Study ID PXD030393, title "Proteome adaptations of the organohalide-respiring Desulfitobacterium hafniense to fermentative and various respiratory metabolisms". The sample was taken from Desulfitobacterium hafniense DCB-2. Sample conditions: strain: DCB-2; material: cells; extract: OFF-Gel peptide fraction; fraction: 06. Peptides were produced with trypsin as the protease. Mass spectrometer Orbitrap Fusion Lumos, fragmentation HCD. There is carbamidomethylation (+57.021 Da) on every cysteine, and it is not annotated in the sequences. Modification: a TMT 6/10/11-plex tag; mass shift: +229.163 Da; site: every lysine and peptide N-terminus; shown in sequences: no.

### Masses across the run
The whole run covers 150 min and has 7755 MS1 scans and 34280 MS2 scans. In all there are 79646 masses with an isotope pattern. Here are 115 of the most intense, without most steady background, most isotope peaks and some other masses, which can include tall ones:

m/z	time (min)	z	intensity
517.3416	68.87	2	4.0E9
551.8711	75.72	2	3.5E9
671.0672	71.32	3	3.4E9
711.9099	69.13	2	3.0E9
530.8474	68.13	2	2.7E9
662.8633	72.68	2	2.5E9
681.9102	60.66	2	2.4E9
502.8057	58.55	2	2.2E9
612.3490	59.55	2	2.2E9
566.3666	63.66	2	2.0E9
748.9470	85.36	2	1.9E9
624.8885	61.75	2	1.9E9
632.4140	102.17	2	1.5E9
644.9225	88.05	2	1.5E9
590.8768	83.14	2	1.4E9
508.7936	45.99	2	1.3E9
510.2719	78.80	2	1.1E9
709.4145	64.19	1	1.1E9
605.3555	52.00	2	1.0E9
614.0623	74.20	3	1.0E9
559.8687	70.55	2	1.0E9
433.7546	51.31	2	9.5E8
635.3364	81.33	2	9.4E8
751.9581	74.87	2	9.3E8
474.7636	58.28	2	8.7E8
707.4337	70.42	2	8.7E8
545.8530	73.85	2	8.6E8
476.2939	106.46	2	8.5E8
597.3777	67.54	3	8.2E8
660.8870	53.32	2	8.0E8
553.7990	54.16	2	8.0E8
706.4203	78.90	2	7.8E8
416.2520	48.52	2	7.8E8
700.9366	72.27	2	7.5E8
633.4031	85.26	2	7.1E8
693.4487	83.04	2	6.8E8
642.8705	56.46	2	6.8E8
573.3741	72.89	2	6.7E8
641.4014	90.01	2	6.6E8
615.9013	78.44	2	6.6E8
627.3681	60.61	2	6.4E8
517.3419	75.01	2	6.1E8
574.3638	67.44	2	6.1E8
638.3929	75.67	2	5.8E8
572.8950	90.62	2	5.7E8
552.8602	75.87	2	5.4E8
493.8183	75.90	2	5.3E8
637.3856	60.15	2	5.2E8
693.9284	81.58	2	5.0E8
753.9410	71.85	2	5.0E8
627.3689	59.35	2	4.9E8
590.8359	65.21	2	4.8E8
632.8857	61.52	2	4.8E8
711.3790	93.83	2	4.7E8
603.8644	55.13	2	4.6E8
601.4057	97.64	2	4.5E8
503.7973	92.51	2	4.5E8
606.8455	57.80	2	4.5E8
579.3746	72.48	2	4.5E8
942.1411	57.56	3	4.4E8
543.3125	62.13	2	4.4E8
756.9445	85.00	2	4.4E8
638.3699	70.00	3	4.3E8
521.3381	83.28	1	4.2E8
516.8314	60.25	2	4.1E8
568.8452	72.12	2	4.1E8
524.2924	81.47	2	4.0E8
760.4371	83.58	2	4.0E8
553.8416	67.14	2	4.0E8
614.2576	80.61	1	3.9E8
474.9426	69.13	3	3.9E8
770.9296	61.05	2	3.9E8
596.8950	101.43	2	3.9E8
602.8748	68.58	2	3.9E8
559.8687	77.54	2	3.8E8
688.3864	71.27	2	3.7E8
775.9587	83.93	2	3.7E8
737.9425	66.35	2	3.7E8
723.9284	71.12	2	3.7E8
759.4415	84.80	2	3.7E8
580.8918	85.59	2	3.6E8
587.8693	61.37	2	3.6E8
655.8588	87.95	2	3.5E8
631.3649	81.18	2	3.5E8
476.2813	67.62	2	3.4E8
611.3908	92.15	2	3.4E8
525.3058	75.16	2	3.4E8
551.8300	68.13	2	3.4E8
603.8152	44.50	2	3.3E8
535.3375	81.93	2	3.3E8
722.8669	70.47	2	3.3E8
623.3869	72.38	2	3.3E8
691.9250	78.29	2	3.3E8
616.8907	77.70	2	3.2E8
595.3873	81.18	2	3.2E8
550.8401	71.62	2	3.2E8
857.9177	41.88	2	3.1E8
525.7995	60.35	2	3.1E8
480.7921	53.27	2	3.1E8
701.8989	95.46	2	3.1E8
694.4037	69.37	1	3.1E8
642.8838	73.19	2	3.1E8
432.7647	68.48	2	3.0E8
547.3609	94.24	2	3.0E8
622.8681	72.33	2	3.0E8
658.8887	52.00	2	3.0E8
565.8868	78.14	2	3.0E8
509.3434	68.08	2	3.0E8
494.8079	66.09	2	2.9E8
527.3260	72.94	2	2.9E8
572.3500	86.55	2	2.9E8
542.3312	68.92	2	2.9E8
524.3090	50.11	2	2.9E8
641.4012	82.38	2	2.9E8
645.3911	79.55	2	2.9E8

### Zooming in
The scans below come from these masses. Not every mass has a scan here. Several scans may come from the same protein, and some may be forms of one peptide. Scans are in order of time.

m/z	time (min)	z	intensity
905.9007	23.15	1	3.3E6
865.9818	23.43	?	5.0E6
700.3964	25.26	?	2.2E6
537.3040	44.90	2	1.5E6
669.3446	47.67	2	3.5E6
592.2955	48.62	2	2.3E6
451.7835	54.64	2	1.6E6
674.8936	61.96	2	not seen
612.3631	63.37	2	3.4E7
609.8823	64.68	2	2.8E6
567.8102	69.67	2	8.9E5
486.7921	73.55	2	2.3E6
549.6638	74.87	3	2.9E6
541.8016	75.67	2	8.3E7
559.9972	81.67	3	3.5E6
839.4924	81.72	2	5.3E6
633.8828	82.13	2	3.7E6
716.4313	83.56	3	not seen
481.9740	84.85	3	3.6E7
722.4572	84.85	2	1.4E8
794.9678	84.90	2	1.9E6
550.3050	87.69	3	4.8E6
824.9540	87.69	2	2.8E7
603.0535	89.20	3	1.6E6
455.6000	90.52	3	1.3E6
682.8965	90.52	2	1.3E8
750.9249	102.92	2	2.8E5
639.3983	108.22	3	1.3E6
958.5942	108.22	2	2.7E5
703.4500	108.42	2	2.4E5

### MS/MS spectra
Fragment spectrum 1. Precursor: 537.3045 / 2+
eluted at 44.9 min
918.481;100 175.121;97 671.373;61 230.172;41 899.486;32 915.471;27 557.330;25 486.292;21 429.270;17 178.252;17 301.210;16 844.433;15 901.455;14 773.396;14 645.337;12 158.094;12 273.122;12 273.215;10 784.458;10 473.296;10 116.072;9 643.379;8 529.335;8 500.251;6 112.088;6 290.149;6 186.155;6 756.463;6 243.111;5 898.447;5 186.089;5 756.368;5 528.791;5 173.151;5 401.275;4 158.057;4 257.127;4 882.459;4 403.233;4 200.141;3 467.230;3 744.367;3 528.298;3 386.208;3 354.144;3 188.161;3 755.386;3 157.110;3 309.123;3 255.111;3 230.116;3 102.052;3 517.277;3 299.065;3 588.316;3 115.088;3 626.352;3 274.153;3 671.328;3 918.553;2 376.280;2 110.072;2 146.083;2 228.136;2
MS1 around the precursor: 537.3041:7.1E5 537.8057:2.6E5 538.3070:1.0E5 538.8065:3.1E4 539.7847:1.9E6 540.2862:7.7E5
Ions assigned:
- y1, 175.121
- y2, 290.149
- y3, 403.233
- y4, 517.277
- y5, 588.316
- y6, 645.337
- y7, 773.396
- b1, 301.210
- b2, 429.270
- b3, 486.292
- b4, 557.330
- b5, 671.373
- b6, 784.458
- b7, 899.486
- y1-H2O, 157.110
- y1-NH3, 158.094
- y2-NH3, 273.122
- y3-NH3, 386.208
- y4-NH3, 500.251
- y7-H2O, 755.386
- y7-NH3, 756.368
- b7-NH3, 882.459
- a1, 273.215
- a2, 401.275
- a4, 529.335
- a5, 643.379
- a6, 756.463
- parent-H2O++, 528.298
- parent-NH3++, 528.791
- internal QG, 186.089
- internal NI-CO, 200.141
- internal NI, 228.136
- internal GAN, 243.111
- internal QGA, 257.127
- immonium R-NH3, 112.088
- intact tag, 230.172
Best hit: AQGANIDR
Probability: 0.99
Other contenders: nothing close
From: Trigger factor domain protein (Dhaf_0699, B8FVX7)

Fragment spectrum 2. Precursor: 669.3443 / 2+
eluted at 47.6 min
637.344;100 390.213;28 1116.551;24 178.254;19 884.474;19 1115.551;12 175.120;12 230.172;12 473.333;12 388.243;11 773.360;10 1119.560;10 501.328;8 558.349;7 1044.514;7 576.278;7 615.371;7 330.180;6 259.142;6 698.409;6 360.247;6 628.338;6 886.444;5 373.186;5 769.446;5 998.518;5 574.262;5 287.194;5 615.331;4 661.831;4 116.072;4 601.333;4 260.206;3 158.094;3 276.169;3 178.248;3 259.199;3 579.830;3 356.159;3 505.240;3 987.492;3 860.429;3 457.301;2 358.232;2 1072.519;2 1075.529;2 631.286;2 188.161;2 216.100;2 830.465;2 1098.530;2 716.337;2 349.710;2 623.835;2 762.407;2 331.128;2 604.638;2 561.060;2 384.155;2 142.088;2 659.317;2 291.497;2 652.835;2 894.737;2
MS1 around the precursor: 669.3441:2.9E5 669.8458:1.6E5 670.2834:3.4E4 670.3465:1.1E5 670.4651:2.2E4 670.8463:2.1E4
Ions assigned:
- y1, 175.120
- y2, 276.169
- y3, 390.213
- y4, 505.240
- y5, 576.278
- b1, 287.194
- b2, 388.243
- b3, 501.328
- b4, 558.349
- b5, 615.371
- b6, 762.407
- y1-NH3, 158.094
- y2-NH3, 259.142
- y3-NH3, 373.186
- y6-CH4SO, 659.317
- y7-CH4SO, 716.337
- y8-CH4SO, 773.360
- y9-CH4SO, 886.444
- y10-CH4SO, 987.492
- b6-CH4SO, 698.409
- b7-CH4SO, 769.446
- b8-CH4SO, 884.474
- b9-CH4SO, 998.518
- b9-H2O, 1044.514
- a1, 259.199
- a2, 360.247
- a3, 473.333
- parent-CH4SO++, 637.344
- internal DNT, 331.128
- intact tag, 230.172
Best hit: GTIGGM(ox)ADNTR
Probability: 0.99
Other contenders: nothing close
From: FAD-dependent pyridine nucleotide-disulphide oxidoreductase (Dhaf_0860, B8FX37)

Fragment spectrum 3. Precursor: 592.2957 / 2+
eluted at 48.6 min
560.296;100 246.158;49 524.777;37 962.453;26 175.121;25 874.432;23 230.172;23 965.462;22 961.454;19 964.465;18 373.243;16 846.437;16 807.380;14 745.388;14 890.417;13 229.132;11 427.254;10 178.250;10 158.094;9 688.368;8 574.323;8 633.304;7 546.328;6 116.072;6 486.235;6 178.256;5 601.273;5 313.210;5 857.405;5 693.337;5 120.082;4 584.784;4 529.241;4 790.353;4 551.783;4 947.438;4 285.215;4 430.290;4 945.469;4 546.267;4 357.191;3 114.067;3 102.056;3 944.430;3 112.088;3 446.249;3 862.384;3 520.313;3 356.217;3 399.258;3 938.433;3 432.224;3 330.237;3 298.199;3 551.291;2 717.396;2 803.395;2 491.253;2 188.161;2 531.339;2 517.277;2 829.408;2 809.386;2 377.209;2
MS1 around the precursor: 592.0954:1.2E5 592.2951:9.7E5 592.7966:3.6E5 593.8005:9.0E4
Ions assigned:
- y1, 175.121
- y2, 246.158
- y4, 432.224
- y5, 546.267
- y6, 693.337
- y7, 807.380
- b1, 377.209
- b2, 491.253
- b5, 809.386
- b6, 938.433
- y1-NH3, 158.094
- y2-NH3, 229.132
- y3-H2O, 357.191
- y5-NH3, 529.241
- y7-NH3, 790.353
- b2-CH4SO, 427.254
- b3-CH4SO, 574.323
- b4-CH4SO, 688.368
- b5-CH4SO, 745.388
- b6-CH4SO, 874.432
- b7-CH4SO, 945.469
- parent-CH4SO++, 560.296
- immonium E, 102.056
- immonium R-NH3, 112.088
- immonium F, 120.082
- intact tag, 230.172
Best hit: M(ox)NFNGEAR
Probability: 0.99
Other contenders: nothing close
From: Small ribosomal subunit protein bS6 (rpsF, B8G0J4)

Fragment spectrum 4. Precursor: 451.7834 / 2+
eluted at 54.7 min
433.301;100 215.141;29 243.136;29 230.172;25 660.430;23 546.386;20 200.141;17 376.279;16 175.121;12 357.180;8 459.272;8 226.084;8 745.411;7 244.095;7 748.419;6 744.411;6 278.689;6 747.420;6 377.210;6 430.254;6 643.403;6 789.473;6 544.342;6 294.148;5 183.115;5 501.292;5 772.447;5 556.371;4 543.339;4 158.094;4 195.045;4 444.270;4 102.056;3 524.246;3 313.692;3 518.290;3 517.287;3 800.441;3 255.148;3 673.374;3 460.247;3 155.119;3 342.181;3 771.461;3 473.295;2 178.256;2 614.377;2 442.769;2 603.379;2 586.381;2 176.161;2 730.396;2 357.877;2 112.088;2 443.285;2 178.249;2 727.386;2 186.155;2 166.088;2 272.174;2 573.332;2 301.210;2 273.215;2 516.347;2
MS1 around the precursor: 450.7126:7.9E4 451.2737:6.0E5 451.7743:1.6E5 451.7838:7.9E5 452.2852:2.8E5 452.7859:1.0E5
Ions assigned: no assignments
Best hit: unidentified

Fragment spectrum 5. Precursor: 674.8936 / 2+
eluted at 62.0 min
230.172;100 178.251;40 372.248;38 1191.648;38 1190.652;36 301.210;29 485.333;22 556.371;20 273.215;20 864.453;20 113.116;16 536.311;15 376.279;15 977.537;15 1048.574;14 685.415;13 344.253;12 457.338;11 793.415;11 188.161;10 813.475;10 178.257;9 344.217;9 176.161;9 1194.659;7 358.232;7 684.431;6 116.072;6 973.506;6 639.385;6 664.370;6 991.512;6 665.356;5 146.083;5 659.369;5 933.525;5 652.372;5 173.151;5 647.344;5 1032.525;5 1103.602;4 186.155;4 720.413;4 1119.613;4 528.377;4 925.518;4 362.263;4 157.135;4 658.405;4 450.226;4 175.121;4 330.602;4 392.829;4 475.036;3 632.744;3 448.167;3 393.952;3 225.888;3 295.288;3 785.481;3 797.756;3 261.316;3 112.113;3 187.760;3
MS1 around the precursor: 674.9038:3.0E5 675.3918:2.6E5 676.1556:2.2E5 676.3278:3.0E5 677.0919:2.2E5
Ions assigned:
- y1, 376.279
- y2, 536.311
- y3, 664.370
- y4, 793.415
- y5, 864.453
- y6, 977.537
- y7, 1048.574
- b1, 301.210
- b2, 372.248
- b3, 485.333
- b4, 556.371
- b5, 685.415
- b6, 813.475
- b7, 973.506
- y3-NH3, 647.344
- a1, 273.215
- a2, 344.253
- a3, 457.338
- a4, 528.377
- a6, 785.481
- intact tag, 230.172
Best hit: AALAQ(deam)QCK
Probability: 0.85
Other contenders: AALAQQ(deam)CK (prob. 0.15)
From: Uroporphyrinogen decarboxylase (URO-D) domain-containing protein (Dhaf_0721, B8FVZ9)

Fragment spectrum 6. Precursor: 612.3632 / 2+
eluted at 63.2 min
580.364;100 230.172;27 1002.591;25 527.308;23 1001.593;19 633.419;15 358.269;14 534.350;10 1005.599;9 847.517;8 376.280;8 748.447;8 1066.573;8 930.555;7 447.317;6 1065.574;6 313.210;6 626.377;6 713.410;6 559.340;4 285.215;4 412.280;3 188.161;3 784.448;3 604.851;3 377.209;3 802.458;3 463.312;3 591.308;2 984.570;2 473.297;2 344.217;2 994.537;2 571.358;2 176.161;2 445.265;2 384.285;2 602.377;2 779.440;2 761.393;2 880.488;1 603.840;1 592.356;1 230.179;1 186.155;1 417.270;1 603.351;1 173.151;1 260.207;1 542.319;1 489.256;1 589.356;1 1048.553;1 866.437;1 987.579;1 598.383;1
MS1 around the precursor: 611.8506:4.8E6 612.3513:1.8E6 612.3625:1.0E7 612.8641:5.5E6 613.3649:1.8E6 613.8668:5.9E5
Ions assigned:
- y1, 376.280
- y2, 447.317
- y3, 534.350
- y4, 633.419
- y5, 748.447
- y6, 847.517
- b1, 377.209
- b3, 591.308
- y1-H2O, 358.269
- b2-CH4SO, 412.280
- b3-CH4SO, 527.308
- b4-CH4SO, 626.377
- b5-CH4SO, 713.410
- b6-CH4SO, 784.448
- parent-CH4SO++, 580.364
- intact tag, 230.172
Best hit: M(ox)VDVSAK
Probability: 0.99
Other contenders: nothing close
From: Cyclic pyranopterin monophosphate synthase (moaC, B8FNT2)

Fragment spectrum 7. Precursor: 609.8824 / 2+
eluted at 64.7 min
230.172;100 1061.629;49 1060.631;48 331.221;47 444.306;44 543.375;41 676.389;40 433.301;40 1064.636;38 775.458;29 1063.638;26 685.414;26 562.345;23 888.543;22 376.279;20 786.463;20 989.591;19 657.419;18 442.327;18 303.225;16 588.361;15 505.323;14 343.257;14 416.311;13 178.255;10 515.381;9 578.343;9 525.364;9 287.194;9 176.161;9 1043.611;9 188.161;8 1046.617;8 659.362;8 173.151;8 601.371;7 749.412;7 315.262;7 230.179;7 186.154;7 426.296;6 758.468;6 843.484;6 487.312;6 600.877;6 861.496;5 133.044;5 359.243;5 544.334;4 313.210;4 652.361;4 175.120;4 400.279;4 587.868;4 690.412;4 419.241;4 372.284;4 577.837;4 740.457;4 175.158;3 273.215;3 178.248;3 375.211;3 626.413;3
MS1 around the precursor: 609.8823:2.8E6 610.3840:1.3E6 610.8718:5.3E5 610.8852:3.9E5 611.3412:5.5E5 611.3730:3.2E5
Ions assigned:
- y1, 376.279
- y2, 433.301
- y3, 562.345
- y4, 676.389
- y5, 775.458
- y6, 888.543
- b1, 331.221
- b2, 444.306
- b3, 543.375
- b4, 657.419
- b5, 786.463
- b6, 843.484
- y3-H2O, 544.334
- y4-NH3, 659.362
- b2-H2O, 426.296
- b3-H2O, 525.364
- a1, 303.225
- a2, 416.311
- a3, 515.381
- a5, 758.468
- parent-H2O++, 600.877
- parent-NH3++, 601.371
- intact tag, 230.172
Best hit: TLVNEGK
Probability: 0.99
Other contenders: nothing close
From: Ribosomal RNA small subunit methyltransferase H (rsmH, B8FT64)

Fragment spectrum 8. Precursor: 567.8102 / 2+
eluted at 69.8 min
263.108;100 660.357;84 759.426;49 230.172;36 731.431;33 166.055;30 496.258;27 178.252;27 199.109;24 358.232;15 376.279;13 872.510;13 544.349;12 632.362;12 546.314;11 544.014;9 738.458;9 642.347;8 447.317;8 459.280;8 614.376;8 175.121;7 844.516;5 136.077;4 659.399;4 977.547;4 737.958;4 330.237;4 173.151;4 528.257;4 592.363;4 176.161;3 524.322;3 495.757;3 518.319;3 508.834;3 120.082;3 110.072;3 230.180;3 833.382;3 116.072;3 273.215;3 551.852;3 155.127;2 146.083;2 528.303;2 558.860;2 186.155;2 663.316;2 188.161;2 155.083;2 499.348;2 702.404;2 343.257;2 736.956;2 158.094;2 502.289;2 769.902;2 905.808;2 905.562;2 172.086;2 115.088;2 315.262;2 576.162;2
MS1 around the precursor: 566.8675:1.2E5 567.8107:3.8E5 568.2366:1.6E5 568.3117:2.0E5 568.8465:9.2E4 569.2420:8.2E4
Ions assigned:
- y1, 166.055
- y2, 263.108
- b1, 358.232
- b2, 459.280
- b3, 546.314
- b4, 660.357
- b5, 759.426
- b6, 872.510
- y2-CH4SO, 199.109
- b3-H2O, 528.303
- b4-H2O, 642.347
- a1, 330.237
- a3, 518.319
- a4, 632.362
- a5, 731.431
- a6, 844.516
- intact tag, 230.172
Best hit: QTSNVIPM(ox)
Probability: 0.98
Other contenders: nothing close
From: Cyclic pyranopterin monophosphate synthase (moaC, B8FNT2)

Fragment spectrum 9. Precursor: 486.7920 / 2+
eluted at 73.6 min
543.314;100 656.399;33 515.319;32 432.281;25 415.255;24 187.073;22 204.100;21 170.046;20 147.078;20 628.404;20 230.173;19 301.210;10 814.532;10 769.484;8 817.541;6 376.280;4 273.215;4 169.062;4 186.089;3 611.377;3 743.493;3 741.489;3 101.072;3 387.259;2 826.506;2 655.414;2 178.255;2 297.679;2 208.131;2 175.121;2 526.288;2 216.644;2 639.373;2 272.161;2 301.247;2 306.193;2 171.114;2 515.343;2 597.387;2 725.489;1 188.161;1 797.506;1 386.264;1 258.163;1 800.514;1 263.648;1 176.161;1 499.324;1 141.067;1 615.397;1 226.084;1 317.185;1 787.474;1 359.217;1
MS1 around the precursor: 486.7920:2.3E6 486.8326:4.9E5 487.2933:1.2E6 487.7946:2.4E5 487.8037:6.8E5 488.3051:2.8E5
Ions assigned:
- y1, 147.078
- y2, 204.100
- y3, 317.185
- b1, 301.210
- b2, 415.255
- b3, 543.314
- b4, 656.399
- b5, 769.484
- b6, 826.506
- y2-H2O, 186.089
- y2-NH3, 187.073
- b3-NH3, 526.288
- b4-NH3, 639.373
- a1, 273.215
- a2, 387.259
- a3, 515.319
- a4, 628.404
- a5, 741.489
- internal LG, 171.114
- immonium Q, 101.072
- intact tag, 230.173
Best hit: ANQILGQ
Probability: 0.99
Other contenders: nothing close
From: Adenosylcobinamide kinase (Dhaf_3286, B8G2F4)

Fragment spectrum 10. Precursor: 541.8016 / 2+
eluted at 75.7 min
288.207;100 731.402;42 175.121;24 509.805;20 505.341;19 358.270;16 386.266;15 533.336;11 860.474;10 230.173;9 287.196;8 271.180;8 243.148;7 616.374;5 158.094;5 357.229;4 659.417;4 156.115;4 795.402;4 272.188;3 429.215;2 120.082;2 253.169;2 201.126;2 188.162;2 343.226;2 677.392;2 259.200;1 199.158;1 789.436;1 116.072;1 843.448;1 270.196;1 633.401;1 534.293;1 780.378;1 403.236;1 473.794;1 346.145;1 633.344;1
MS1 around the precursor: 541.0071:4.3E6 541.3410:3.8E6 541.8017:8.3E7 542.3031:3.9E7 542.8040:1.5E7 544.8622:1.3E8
Ions assigned:
- y1, 175.121
- y2, 288.207
- y3, 403.236
- b1, 287.196
- b2, 386.266
- b3, 533.336
- b5, 795.402
- y1-NH3, 158.094
- y2-H2O, 270.196
- y2-NH3, 271.180
- y5-CH4SO, 633.344
- b4-CH4SO, 616.374
- b5-CH4SO, 731.402
- a1, 259.200
- a2, 358.270
- a3, 505.341
- parent-CH4SO++, 509.805
- immonium F, 120.082
- intact tag, 230.173
Best hit: GVFM(ox)DIR
Probability: 0.90
Other contenders: nothing close
From: Uroporphyrinogen decarboxylase (URO-D) domain-containing protein (Dhaf_0721, B8FVZ9)

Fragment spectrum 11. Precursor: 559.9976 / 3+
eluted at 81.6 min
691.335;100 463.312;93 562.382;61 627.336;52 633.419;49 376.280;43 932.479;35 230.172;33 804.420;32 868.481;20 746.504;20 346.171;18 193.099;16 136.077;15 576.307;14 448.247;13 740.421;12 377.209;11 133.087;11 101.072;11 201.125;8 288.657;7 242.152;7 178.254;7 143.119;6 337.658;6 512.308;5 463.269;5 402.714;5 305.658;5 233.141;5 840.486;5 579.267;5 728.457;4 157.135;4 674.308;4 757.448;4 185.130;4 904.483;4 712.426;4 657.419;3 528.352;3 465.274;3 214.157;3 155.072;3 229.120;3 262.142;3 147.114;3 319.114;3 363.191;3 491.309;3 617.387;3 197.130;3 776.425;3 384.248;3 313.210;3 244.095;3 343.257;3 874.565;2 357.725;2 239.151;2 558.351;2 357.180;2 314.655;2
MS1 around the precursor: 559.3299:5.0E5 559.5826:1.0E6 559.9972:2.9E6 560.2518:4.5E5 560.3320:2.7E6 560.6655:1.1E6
Ions assigned:
- y1, 376.280
- y2, 463.312
- y3, 562.382
- y4, 633.419
- y5, 746.504
- y6, 874.565
- b1, 377.209
- b2, 448.247
- b3, 576.307
- b4, 691.335
- b5, 804.420
- b6, 932.479
- b2-CH4SO, 384.248
- b3-CH4SO, 512.308
- b4-CH4SO, 627.336
- b4-NH3, 674.308
- b5-CH4SO, 740.421
- b6-CH4SO, 868.481
- a5, 776.425
- a6, 904.483
- internal LA-CO, 157.135
- internal LA, 185.130
- internal DL-CO, 201.125
- internal LQ-CO, 214.157
- internal DL, 229.120
- internal LQ, 242.152
- internal QD, 244.095
- internal QDL, 357.180
- immonium Q, 101.072
- intact tag, 230.172
Best hit: M(ox)AQDLQLAVSK
Probability: 0.99
Other contenders: nothing close
From: Methyl-accepting chemotaxis sensory transducer (Dhaf_1610, B8FPD3)

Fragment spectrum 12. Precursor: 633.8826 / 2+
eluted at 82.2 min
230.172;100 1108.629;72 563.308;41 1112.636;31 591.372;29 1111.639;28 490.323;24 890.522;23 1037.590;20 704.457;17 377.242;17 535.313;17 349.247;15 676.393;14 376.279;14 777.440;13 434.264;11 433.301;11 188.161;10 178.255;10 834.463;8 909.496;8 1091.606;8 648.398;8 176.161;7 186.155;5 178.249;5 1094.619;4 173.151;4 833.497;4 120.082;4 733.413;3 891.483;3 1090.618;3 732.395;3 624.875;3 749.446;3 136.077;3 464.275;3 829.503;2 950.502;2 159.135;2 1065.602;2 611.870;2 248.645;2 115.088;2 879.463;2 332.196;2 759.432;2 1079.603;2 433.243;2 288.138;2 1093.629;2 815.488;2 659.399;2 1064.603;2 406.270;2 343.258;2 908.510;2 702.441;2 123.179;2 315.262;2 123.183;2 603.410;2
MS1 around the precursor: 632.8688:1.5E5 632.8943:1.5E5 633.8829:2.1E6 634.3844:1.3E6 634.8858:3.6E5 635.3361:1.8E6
Ions assigned:
- y1, 376.279
- y2, 433.301
- y3, 490.323
- y4, 591.372
- y5, 704.457
- y6, 833.497
- y7, 890.522
- b1, 377.242
- b2, 434.264
- b3, 563.308
- b4, 676.393
- b5, 777.440
- b6, 834.463
- b7, 891.483
- y6-H2O, 815.488
- b5-H2O, 759.432
- a1, 349.247
- a2, 406.270
- a3, 535.313
- a4, 648.398
- a5, 749.446
- parent-H2O++, 624.875
- immonium F, 120.082
- intact tag, 230.172
Best hit: FGELTGGK
Probability: 0.99
Other contenders: nothing close
From: AMP-dependent synthetase and ligase (Dhaf_3638, B8FQW8)

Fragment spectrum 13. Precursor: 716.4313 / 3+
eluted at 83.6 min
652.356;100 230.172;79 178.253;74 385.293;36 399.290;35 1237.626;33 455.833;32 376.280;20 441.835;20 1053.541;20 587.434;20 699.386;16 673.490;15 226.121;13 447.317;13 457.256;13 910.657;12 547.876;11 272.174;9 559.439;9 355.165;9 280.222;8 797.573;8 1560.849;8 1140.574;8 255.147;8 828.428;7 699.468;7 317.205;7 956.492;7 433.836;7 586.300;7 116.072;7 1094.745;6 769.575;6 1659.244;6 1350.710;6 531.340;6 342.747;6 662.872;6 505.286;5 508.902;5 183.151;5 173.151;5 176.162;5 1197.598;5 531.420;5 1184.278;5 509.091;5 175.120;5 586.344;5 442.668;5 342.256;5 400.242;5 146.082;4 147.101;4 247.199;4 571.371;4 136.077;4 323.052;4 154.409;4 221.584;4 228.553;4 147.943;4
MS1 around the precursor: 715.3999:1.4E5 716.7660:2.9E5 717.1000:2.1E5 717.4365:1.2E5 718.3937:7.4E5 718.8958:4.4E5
Ions assigned:
- y1, 175.120
- y2, 272.174
- y4, 457.256
- y5, 586.300
- y6, 699.386
- y7, 828.428
- y8, 956.492
- y9, 1053.541
- y10, 1140.574
- y11, 1237.626
- y12, 1350.710
- y14, 1560.849
- b1, 587.434
- b2++, 342.747
- b3, 797.573
- b3++, 399.290
- b4, 910.657
- b4++, 455.833
- b6, 1094.745
- b6++, 547.876
- y2-NH3, 255.147
- b4-NH3++, 447.317
- a1, 559.439
- a3, 769.575
- internal PQE, 355.165
- intact tag, 230.172
Best hit: KPILPSPQEIEANPR
Probability: 0.99
Other contenders: nothing close
From: Ribosomal RNA small subunit methyltransferase H (rsmH, B8FT64)

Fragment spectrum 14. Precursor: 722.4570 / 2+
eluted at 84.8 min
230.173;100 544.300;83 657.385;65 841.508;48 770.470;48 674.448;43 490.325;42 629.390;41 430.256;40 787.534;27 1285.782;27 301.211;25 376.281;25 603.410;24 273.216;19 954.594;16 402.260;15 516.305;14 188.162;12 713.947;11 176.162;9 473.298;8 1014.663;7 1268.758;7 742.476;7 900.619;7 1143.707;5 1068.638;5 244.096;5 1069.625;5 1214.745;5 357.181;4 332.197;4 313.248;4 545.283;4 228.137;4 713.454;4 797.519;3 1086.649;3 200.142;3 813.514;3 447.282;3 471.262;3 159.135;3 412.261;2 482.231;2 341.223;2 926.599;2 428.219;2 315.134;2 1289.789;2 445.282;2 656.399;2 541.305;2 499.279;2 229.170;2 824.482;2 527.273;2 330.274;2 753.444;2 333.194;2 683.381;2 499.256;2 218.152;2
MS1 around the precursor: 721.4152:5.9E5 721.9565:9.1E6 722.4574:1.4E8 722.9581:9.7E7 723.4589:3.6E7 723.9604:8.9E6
Ions assigned:
- y1, 376.281
- y2, 490.325
- y3, 603.410
- y4, 674.448
- y5, 787.534
- y6, 900.619
- y7, 1014.663
- y8, 1143.707
- b1, 301.211
- b2, 430.256
- b3, 544.300
- b4, 657.385
- b5, 770.470
- b6, 841.508
- b7, 954.594
- b8, 1068.638
- y2-NH3, 473.298
- b3-NH3, 527.273
- b5-NH3, 753.444
- b6-NH3, 824.482
- a1, 273.216
- a2, 402.260
- a3, 516.305
- a4, 629.390
- a5, 742.476
- a6, 813.514
- a7, 926.599
- parent-H2O++, 713.454
- parent-NH3++, 713.947
- internal NI-CO, 200.142
- internal NI, 228.137
- internal EN, 244.096
- internal NII, 341.223
- internal ENI, 357.181
- internal NIIA, 412.261
- intact tag, 230.173
Best hit: AENIIAINK
Probability: 0.99
Other contenders: nothing close
From: Uroporphyrinogen decarboxylase (URO-D) domain-containing protein (Dhaf_0721, B8FVZ9)

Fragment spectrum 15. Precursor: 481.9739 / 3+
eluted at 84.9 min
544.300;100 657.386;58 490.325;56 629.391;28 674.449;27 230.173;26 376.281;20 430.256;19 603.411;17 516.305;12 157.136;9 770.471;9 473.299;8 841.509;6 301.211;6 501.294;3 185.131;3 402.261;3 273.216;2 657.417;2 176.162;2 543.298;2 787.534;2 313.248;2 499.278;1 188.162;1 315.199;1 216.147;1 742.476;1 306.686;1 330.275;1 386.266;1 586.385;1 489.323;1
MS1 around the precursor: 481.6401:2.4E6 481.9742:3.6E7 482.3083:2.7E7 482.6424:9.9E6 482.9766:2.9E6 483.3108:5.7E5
The same neutral mass as scan 14, at another charge and at about the same time. Shared peaks include scan 14's b4, b5, b6, y1, y2, y3, y4 and y5.
Ions assigned:
- y1, 376.281
- y2, 490.325
- y3, 603.411
- y4, 674.449
- y5, 787.534
- b1, 301.211
- b2, 430.256
- b3, 544.300
- b4, 657.386
- b5, 770.471
- b6, 841.509
- y2-NH3, 473.299
- y3-NH3, 586.385
- y4-NH3, 657.417
- a1, 273.216
- a2, 402.261
- a3, 516.305
- a4, 629.391
- a5, 742.476
- internal IA-CO, 157.136
- internal IA, 185.131
- intact tag, 230.173
Best hit: AENIIAINK
Probability: 0.99
Other contenders: nothing close
From: Uroporphyrinogen decarboxylase (URO-D) domain-containing protein (Dhaf_0721, B8FVZ9)

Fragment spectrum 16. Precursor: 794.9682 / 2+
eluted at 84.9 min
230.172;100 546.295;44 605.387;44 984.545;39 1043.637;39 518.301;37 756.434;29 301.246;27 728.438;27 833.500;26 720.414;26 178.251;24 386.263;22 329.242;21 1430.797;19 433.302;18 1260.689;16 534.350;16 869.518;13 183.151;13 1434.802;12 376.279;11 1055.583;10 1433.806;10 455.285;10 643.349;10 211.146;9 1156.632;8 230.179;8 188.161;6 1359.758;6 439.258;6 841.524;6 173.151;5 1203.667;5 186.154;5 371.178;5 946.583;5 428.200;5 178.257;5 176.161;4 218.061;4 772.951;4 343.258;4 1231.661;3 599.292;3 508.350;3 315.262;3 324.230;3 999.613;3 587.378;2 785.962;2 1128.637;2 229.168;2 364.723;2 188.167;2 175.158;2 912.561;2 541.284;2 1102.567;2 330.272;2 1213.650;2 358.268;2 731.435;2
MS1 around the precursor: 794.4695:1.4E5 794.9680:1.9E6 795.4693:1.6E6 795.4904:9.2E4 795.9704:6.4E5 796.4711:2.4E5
Ions assigned:
- y1, 376.279
- y2, 433.302
- y3, 534.350
- y4, 605.387
- y5, 720.414
- y6, 833.500
- y7, 946.583
- y8, 1043.637
- y9, 1203.667
- y10, 1260.689
- b1, 329.242
- b2, 386.263
- b3, 546.295
- b4, 643.349
- b5, 756.434
- b6, 869.518
- b7, 984.545
- b8, 1055.583
- b9, 1156.632
- b10, 1213.650
- y4-H2O, 587.378
- a1, 301.246
- a2, 358.268
- a3, 518.301
- a5, 728.438
- a6, 841.524
- a9, 1128.637
- parent-H2O++, 785.962
- internal PI-CO, 183.151
- internal PI, 211.146
- internal GC, 218.061
- internal PII, 324.230
- internal CPI, 371.178
- internal GCPI, 428.200
- internal PIID, 439.258
- intact tag, 230.172
Best hit: VGCPIIDATGK
Probability: 0.99
Other contenders: nothing close
From: Putative pyruvate, phosphate dikinase regulatory protein (Dhaf_4252, B8FUI8) (or a close relative)

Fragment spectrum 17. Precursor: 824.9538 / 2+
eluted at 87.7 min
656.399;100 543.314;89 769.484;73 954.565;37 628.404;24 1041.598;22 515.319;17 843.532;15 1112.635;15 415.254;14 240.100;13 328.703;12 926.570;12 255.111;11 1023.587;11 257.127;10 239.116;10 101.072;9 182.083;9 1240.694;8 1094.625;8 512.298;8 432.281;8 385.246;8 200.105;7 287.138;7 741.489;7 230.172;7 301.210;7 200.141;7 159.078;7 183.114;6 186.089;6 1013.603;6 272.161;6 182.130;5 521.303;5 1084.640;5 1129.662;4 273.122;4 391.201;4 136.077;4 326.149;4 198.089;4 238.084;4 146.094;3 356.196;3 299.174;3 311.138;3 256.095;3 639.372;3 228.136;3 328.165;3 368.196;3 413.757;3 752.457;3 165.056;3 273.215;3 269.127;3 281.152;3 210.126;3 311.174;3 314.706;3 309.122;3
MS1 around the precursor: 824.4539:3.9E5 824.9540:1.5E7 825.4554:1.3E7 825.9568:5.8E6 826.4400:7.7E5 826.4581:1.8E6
Compared with scan 9, this peptide measures about 676.32 Da heavier. Recurring here: that scan's b1, b2, b3, b4 and b5.
Ions assigned:
- y1, 182.083
- y2, 281.152
- b1, 301.210
- b2, 415.254
- b3, 543.314
- b4, 656.399
- b5, 769.484
- b7, 954.565
- b8, 1041.598
- b9, 1112.635
- b10, 1240.694
- y3-H2O, 391.201
- b4-NH3, 639.372
- b5-NH3, 752.457
- b8-H2O, 1023.587
- b9-H2O, 1094.625
- a1, 273.215
- a3, 515.319
- a4, 628.404
- a5, 741.489
- a7, 926.570
- a8, 1013.603
- a9, 1084.640
- internal SA, 159.078
- internal GQ, 186.089
- internal AQ, 200.105
- internal QV-CO, 200.141
- internal QV, 228.136
- internal GQS-H2O, 255.111
- internal QQ, 257.127
- internal QSA-H2O, 269.127
- internal GQS, 273.122
- internal QSA, 287.138
- internal LGQ, 299.174
- internal AQQ, 328.165
- internal NQI, 356.196
- immonium Q, 101.072
- immonium Y, 136.077
- intact tag, 230.172
Best hit: ANQILGQSAQQVY
Probability: 0.99
Other contenders: nothing close
From: Adenosylcobinamide kinase (Dhaf_3286, B8G2F4)

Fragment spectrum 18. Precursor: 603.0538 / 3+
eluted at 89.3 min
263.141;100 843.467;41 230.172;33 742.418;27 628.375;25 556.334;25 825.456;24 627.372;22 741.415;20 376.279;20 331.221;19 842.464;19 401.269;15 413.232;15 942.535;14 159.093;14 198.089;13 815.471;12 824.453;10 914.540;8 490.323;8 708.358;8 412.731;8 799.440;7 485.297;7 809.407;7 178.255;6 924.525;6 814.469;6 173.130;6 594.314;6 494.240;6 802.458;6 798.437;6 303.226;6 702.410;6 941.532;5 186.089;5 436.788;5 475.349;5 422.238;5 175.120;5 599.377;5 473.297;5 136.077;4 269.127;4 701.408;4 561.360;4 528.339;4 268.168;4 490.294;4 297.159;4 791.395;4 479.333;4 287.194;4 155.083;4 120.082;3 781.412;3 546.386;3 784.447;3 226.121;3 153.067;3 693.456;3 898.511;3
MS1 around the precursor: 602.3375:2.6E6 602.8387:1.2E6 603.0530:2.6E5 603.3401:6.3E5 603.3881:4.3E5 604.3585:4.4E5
Ions assigned:
- y1, 376.279
- y2, 475.349
- y3, 546.386
- y4, 693.456
- b3++, 401.269
- b4++, 436.788
- immonium F, 120.082
- intact tag, 230.172
Best hit: KVDAIEFAVK
Probability: 0.90
Other contenders: nothing close
From: Putative pyruvate, phosphate dikinase regulatory protein (Dhaf_4252, B8FUI8) (or a close relative)

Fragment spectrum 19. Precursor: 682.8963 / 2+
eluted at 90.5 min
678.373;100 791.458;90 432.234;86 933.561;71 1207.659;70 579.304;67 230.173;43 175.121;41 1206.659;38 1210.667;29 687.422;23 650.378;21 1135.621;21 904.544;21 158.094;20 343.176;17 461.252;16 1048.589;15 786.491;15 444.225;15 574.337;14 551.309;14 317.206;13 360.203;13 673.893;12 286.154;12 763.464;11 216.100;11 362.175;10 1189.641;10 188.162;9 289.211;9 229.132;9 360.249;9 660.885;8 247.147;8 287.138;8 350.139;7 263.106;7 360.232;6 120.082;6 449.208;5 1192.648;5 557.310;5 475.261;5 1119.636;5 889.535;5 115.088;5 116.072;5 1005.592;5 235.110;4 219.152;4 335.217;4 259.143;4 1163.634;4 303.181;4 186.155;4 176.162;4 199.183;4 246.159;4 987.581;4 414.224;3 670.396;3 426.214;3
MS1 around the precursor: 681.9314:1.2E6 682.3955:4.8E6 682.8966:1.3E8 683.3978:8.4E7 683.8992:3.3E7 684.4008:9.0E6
Ions assigned:
- y1, 175.121
- y2, 246.159
- y3, 303.181
- y4, 360.203
- y5, 461.252
- y6, 574.337
- y7, 687.422
- y8, 786.491
- y9, 933.561
- y10, 1048.589
- b1, 317.206
- b2, 432.234
- b3, 579.304
- b4, 678.373
- b5, 791.458
- b6, 904.544
- b7, 1005.592
- b9, 1119.636
- y1-NH3, 158.094
- y2-NH3, 229.132
- y3-NH3, 286.154
- y4-NH3, 343.176
- y5-NH3, 444.225
- y6-NH3, 557.310
- y7-NH3, 670.396
- b2-H2O, 414.224
- b7-H2O, 987.581
- a1, 289.211
- a3, 551.309
- a4, 650.378
- a5, 763.464
- parent-H2O++, 673.893
- internal TGG, 216.100
- internal FV-CO, 219.152
- internal DF-CO, 235.110
- internal FV, 247.147
- internal DF, 263.106
- internal TGGA, 287.138
- internal FVL, 360.232
- internal DFV, 362.175
- internal DFVL, 475.261
- immonium F, 120.082
- intact tag, 230.173
Best hit: SDFVLITGGAR
Probability: 0.99
Other contenders: nothing close
From: Adenosylcobinamide kinase (Dhaf_3286, B8G2F4)

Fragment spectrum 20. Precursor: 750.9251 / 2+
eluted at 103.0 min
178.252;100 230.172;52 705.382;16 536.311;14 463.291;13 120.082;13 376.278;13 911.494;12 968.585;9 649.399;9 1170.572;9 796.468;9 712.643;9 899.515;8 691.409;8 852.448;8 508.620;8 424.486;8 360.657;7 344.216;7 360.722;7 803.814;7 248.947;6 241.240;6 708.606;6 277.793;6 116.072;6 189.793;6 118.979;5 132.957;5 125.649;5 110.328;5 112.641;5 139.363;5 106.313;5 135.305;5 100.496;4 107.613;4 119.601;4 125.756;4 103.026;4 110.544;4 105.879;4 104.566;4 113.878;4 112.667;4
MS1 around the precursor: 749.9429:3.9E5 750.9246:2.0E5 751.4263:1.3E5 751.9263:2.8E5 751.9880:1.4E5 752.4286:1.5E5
Ions assigned:
- y1, 376.278
- y2, 536.311
- y3, 649.399
- y4, 796.468
- y5, 911.494
- b1, 344.216
- b4, 705.382
- b5, 852.448
- a2, 463.291
- immonium F, 120.082
- intact tag, 230.172
Best hit: NFVDFICK
Probability: 0.99
Other contenders: nothing close
From: GP21 protein (Dhaf_4387, B8FVJ0)

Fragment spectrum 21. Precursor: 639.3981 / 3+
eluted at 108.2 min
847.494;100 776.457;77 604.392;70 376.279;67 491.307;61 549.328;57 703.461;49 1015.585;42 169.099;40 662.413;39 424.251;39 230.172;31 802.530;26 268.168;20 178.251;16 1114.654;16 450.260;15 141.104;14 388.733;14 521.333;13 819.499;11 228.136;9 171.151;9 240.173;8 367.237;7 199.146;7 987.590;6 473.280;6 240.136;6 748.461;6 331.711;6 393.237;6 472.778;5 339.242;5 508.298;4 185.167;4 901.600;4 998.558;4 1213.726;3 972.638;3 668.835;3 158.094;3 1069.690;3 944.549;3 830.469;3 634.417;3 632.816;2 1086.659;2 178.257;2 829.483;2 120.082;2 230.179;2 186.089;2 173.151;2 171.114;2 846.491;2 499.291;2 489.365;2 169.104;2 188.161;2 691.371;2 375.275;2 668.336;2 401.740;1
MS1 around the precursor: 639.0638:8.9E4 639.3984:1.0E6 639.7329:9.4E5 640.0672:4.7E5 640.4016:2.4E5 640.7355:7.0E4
Ions assigned:
- y1, 376.279
- y2, 491.307
- y3, 604.392
- y4, 703.461
- y5, 802.530
- y6, 901.600
- y7, 972.638
- y8, 1069.690
- b1, 393.237
- b2, 450.260
- b3, 549.328
- b4, 662.413
- b5, 776.457
- b6, 847.494
- b7, 944.549
- b8, 1015.585
- b9, 1114.654
- b10, 1213.726
- b6-H2O, 829.483
- b6-NH3, 830.469
- b8-NH3, 998.558
- a3, 521.333
- a4, 634.417
- a5, 748.461
- a6, 819.499
- a8, 987.590
- a9, 1086.659
- internal AP-CO, 141.104
- internal NA-CO, 158.094
- internal AP, 169.099
- internal AV, 171.114
- internal VV-CO, 171.151
- internal NA, 186.089
- internal VV, 199.146
- internal IN, 228.136
- internal APA, 240.136
- internal PAV, 268.168
- internal PAVV, 367.237
- intact tag, 230.172
Best hit: YGVINAPAVVVLDK
Probability: 0.99
Other contenders: nothing close
From: FAD-dependent pyridine nucleotide-disulphide oxidoreductase (Dhaf_0860, B8FX37)

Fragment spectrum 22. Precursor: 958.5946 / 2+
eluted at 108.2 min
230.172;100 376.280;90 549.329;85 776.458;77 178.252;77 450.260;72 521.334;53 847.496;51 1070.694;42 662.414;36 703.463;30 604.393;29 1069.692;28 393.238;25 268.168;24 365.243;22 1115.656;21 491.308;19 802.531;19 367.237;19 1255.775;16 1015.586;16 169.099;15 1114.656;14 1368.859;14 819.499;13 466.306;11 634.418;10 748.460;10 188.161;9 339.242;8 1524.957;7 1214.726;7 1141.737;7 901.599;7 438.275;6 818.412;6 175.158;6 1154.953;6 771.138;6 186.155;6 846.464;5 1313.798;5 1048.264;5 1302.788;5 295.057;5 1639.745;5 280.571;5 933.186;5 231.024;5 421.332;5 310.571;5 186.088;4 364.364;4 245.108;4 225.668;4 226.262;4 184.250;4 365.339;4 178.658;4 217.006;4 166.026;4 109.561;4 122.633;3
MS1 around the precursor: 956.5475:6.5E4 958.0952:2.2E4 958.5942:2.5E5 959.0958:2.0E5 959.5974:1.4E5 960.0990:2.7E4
Same neutral mass as scan 21, in a different charge state and at about the same time. Recurring here: scan 21's b9, y1, y2, y3, y4, y5, y6 and y8.
Ions assigned:
- y1, 376.280
- y2, 491.308
- y3, 604.393
- y4, 703.463
- y5, 802.531
- y6, 901.599
- y8, 1069.692
- b1, 393.238
- b2, 450.260
- b3, 549.329
- b4, 662.414
- b5, 776.458
- b6, 847.496
- b8, 1015.586
- b9, 1114.656
- a1, 365.243
- a3, 521.334
- a4, 634.418
- a5, 748.460
- a6, 819.499
- internal AP, 169.099
- internal NA, 186.088
- internal PAV, 268.168
- internal PAVV, 367.237
- internal PAVVV, 466.306
- intact tag, 230.172
Best hit: YGVINAPAVVVLDK
Probability: 0.99
Other contenders: nothing close
From: FAD-dependent pyridine nucleotide-disulphide oxidoreductase (Dhaf_0860, B8FX37)

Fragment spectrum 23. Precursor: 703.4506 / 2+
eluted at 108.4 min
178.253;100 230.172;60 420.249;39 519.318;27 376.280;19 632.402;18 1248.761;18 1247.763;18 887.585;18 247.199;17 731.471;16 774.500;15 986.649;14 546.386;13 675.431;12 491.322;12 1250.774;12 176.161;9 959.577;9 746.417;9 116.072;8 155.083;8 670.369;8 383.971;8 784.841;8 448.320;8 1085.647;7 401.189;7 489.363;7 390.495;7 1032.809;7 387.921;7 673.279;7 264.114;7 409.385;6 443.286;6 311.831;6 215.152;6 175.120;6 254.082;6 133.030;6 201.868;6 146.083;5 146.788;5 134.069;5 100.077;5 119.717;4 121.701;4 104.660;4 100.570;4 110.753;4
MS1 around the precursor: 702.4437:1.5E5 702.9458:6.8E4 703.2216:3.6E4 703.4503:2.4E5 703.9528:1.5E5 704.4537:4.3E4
Ions assigned:
- y1, 376.280
- y2, 489.363
- y3, 546.386
- y4, 675.431
- y5, 774.500
- y6, 887.585
- y7, 986.649
- b1, 420.249
- b2, 519.318
- b3, 632.402
- b4, 731.471
- a2, 491.322
- intact tag, 230.172
Best hit: W(kyn)VLVEGLK
Probability: 0.90
Other contenders: nothing close
From: AMP-dependent synthetase and ligase (Dhaf_3638, B8FQW8)

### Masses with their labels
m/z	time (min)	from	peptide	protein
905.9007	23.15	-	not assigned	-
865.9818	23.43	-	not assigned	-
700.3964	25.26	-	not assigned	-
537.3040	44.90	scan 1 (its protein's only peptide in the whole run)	AQGANIDR	Trigger factor domain protein (B8FVX7) (rests on one peptide)
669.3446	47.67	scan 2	GTIGGM(ox)ADNTR	FAD-dependent pyridine nucleotide-disulphide oxidoreductase (B8FX37)
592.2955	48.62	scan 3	M(ox)NFNGEAR	rpsF
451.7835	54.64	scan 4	not assigned	-
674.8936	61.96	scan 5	AALAQ(deam)QCK (site uncertain)	Uroporphyrinogen decarboxylase (URO-D) domain-containing protein (B8FVZ9)
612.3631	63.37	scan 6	M(ox)VDVSAK	moaC
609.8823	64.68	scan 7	TLVNEGK	rsmH
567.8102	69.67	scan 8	QTSNVIPM(ox)	moaC
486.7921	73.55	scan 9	ANQILGQ	Adenosylcobinamide kinase (B8G2F4)
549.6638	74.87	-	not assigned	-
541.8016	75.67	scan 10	GVFM(ox)DIR	Uroporphyrinogen decarboxylase (URO-D) domain-containing protein (B8FVZ9)
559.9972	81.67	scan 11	M(ox)AQDLQLAVSK	Methyl-accepting chemotaxis sensory transducer (B8FPD3)
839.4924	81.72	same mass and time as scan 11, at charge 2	M(ox)AQDLQLAVSK	Methyl-accepting chemotaxis sensory transducer (B8FPD3)
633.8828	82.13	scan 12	FGELTGGK	AMP-dependent synthetase and ligase (B8FQW8)
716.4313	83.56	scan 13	KPILPSPQEIEANPR	rsmH
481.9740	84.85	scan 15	AENIIAINK	Uroporphyrinogen decarboxylase (URO-D) domain-containing protein (B8FVZ9)
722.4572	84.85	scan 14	AENIIAINK	Uroporphyrinogen decarboxylase (URO-D) domain-containing protein (B8FVZ9)
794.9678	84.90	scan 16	VGCPIIDATGK	Dhaf_4252 (or a close relative)
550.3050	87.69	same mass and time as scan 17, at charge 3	ANQILGQSAQQVY	Adenosylcobinamide kinase (B8G2F4)
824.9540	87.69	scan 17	ANQILGQSAQQVY	Adenosylcobinamide kinase (B8G2F4)
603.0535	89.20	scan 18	KVDAIEFAVK	Dhaf_4252 (or a close relative)
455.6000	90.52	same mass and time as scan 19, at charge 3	SDFVLITGGAR	Adenosylcobinamide kinase (B8G2F4)
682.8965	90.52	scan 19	SDFVLITGGAR	Adenosylcobinamide kinase (B8G2F4)
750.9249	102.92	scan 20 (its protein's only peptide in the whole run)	NFVDFICK	GP21 protein (B8FVJ0) (rests on one peptide)
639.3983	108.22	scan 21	YGVINAPAVVVLDK	FAD-dependent pyridine nucleotide-disulphide oxidoreductase (B8FX37)
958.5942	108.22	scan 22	YGVINAPAVVVLDK	FAD-dependent pyridine nucleotide-disulphide oxidoreductase (B8FX37)
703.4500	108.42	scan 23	W(kyn)VLVEGLK	AMP-dependent synthetase and ligase (B8FQW8)

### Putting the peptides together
- Scans 2, 21 and 22: 2 peptides of FAD-dependent pyridine nucleotide-disulphide oxidoreductase (Dhaf_0860, B8FX37). These scans cover residues 36-46 and 370-383 of its 403 residues.
- Scans 5, 10, 14 and 15: 3 peptides of Uroporphyrinogen decarboxylase (URO-D) domain-containing protein (Dhaf_0721, B8FVZ9). These scans cover residues 167-174, 199-205 and 374-382 of its 391 residues.
- Scans 6 and 8: 2 peptides of Cyclic pyranopterin monophosphate synthase (moaC, B8FNT2). These scans cover residues 14-20 and 67-74 of its 163 residues.
- Scans 7 and 13: 2 peptides of Ribosomal RNA small subunit methyltransferase H (rsmH, B8FT64). These scans cover residues 137-143 and 284-298 of its 310 residues.
- Scans 9, 17 and 19: 3 peptides of Adenosylcobinamide kinase (Dhaf_3286, B8G2F4). These scans cover residues 2-12 and 166-178 of its 204 residues.
- Scans 12 and 23: 2 peptides of AMP-dependent synthetase and ligase (Dhaf_3638, B8FQW8). These scans cover residues 145-152 and 322-329 of its 543 residues.
- Scans 16 and 18: 2 peptides of Putative pyruvate, phosphate dikinase regulatory protein (Dhaf_4252, B8FUI8). These scans cover residues 123-132 and 243-253 of its 273 residues. Each could also come from a close relative.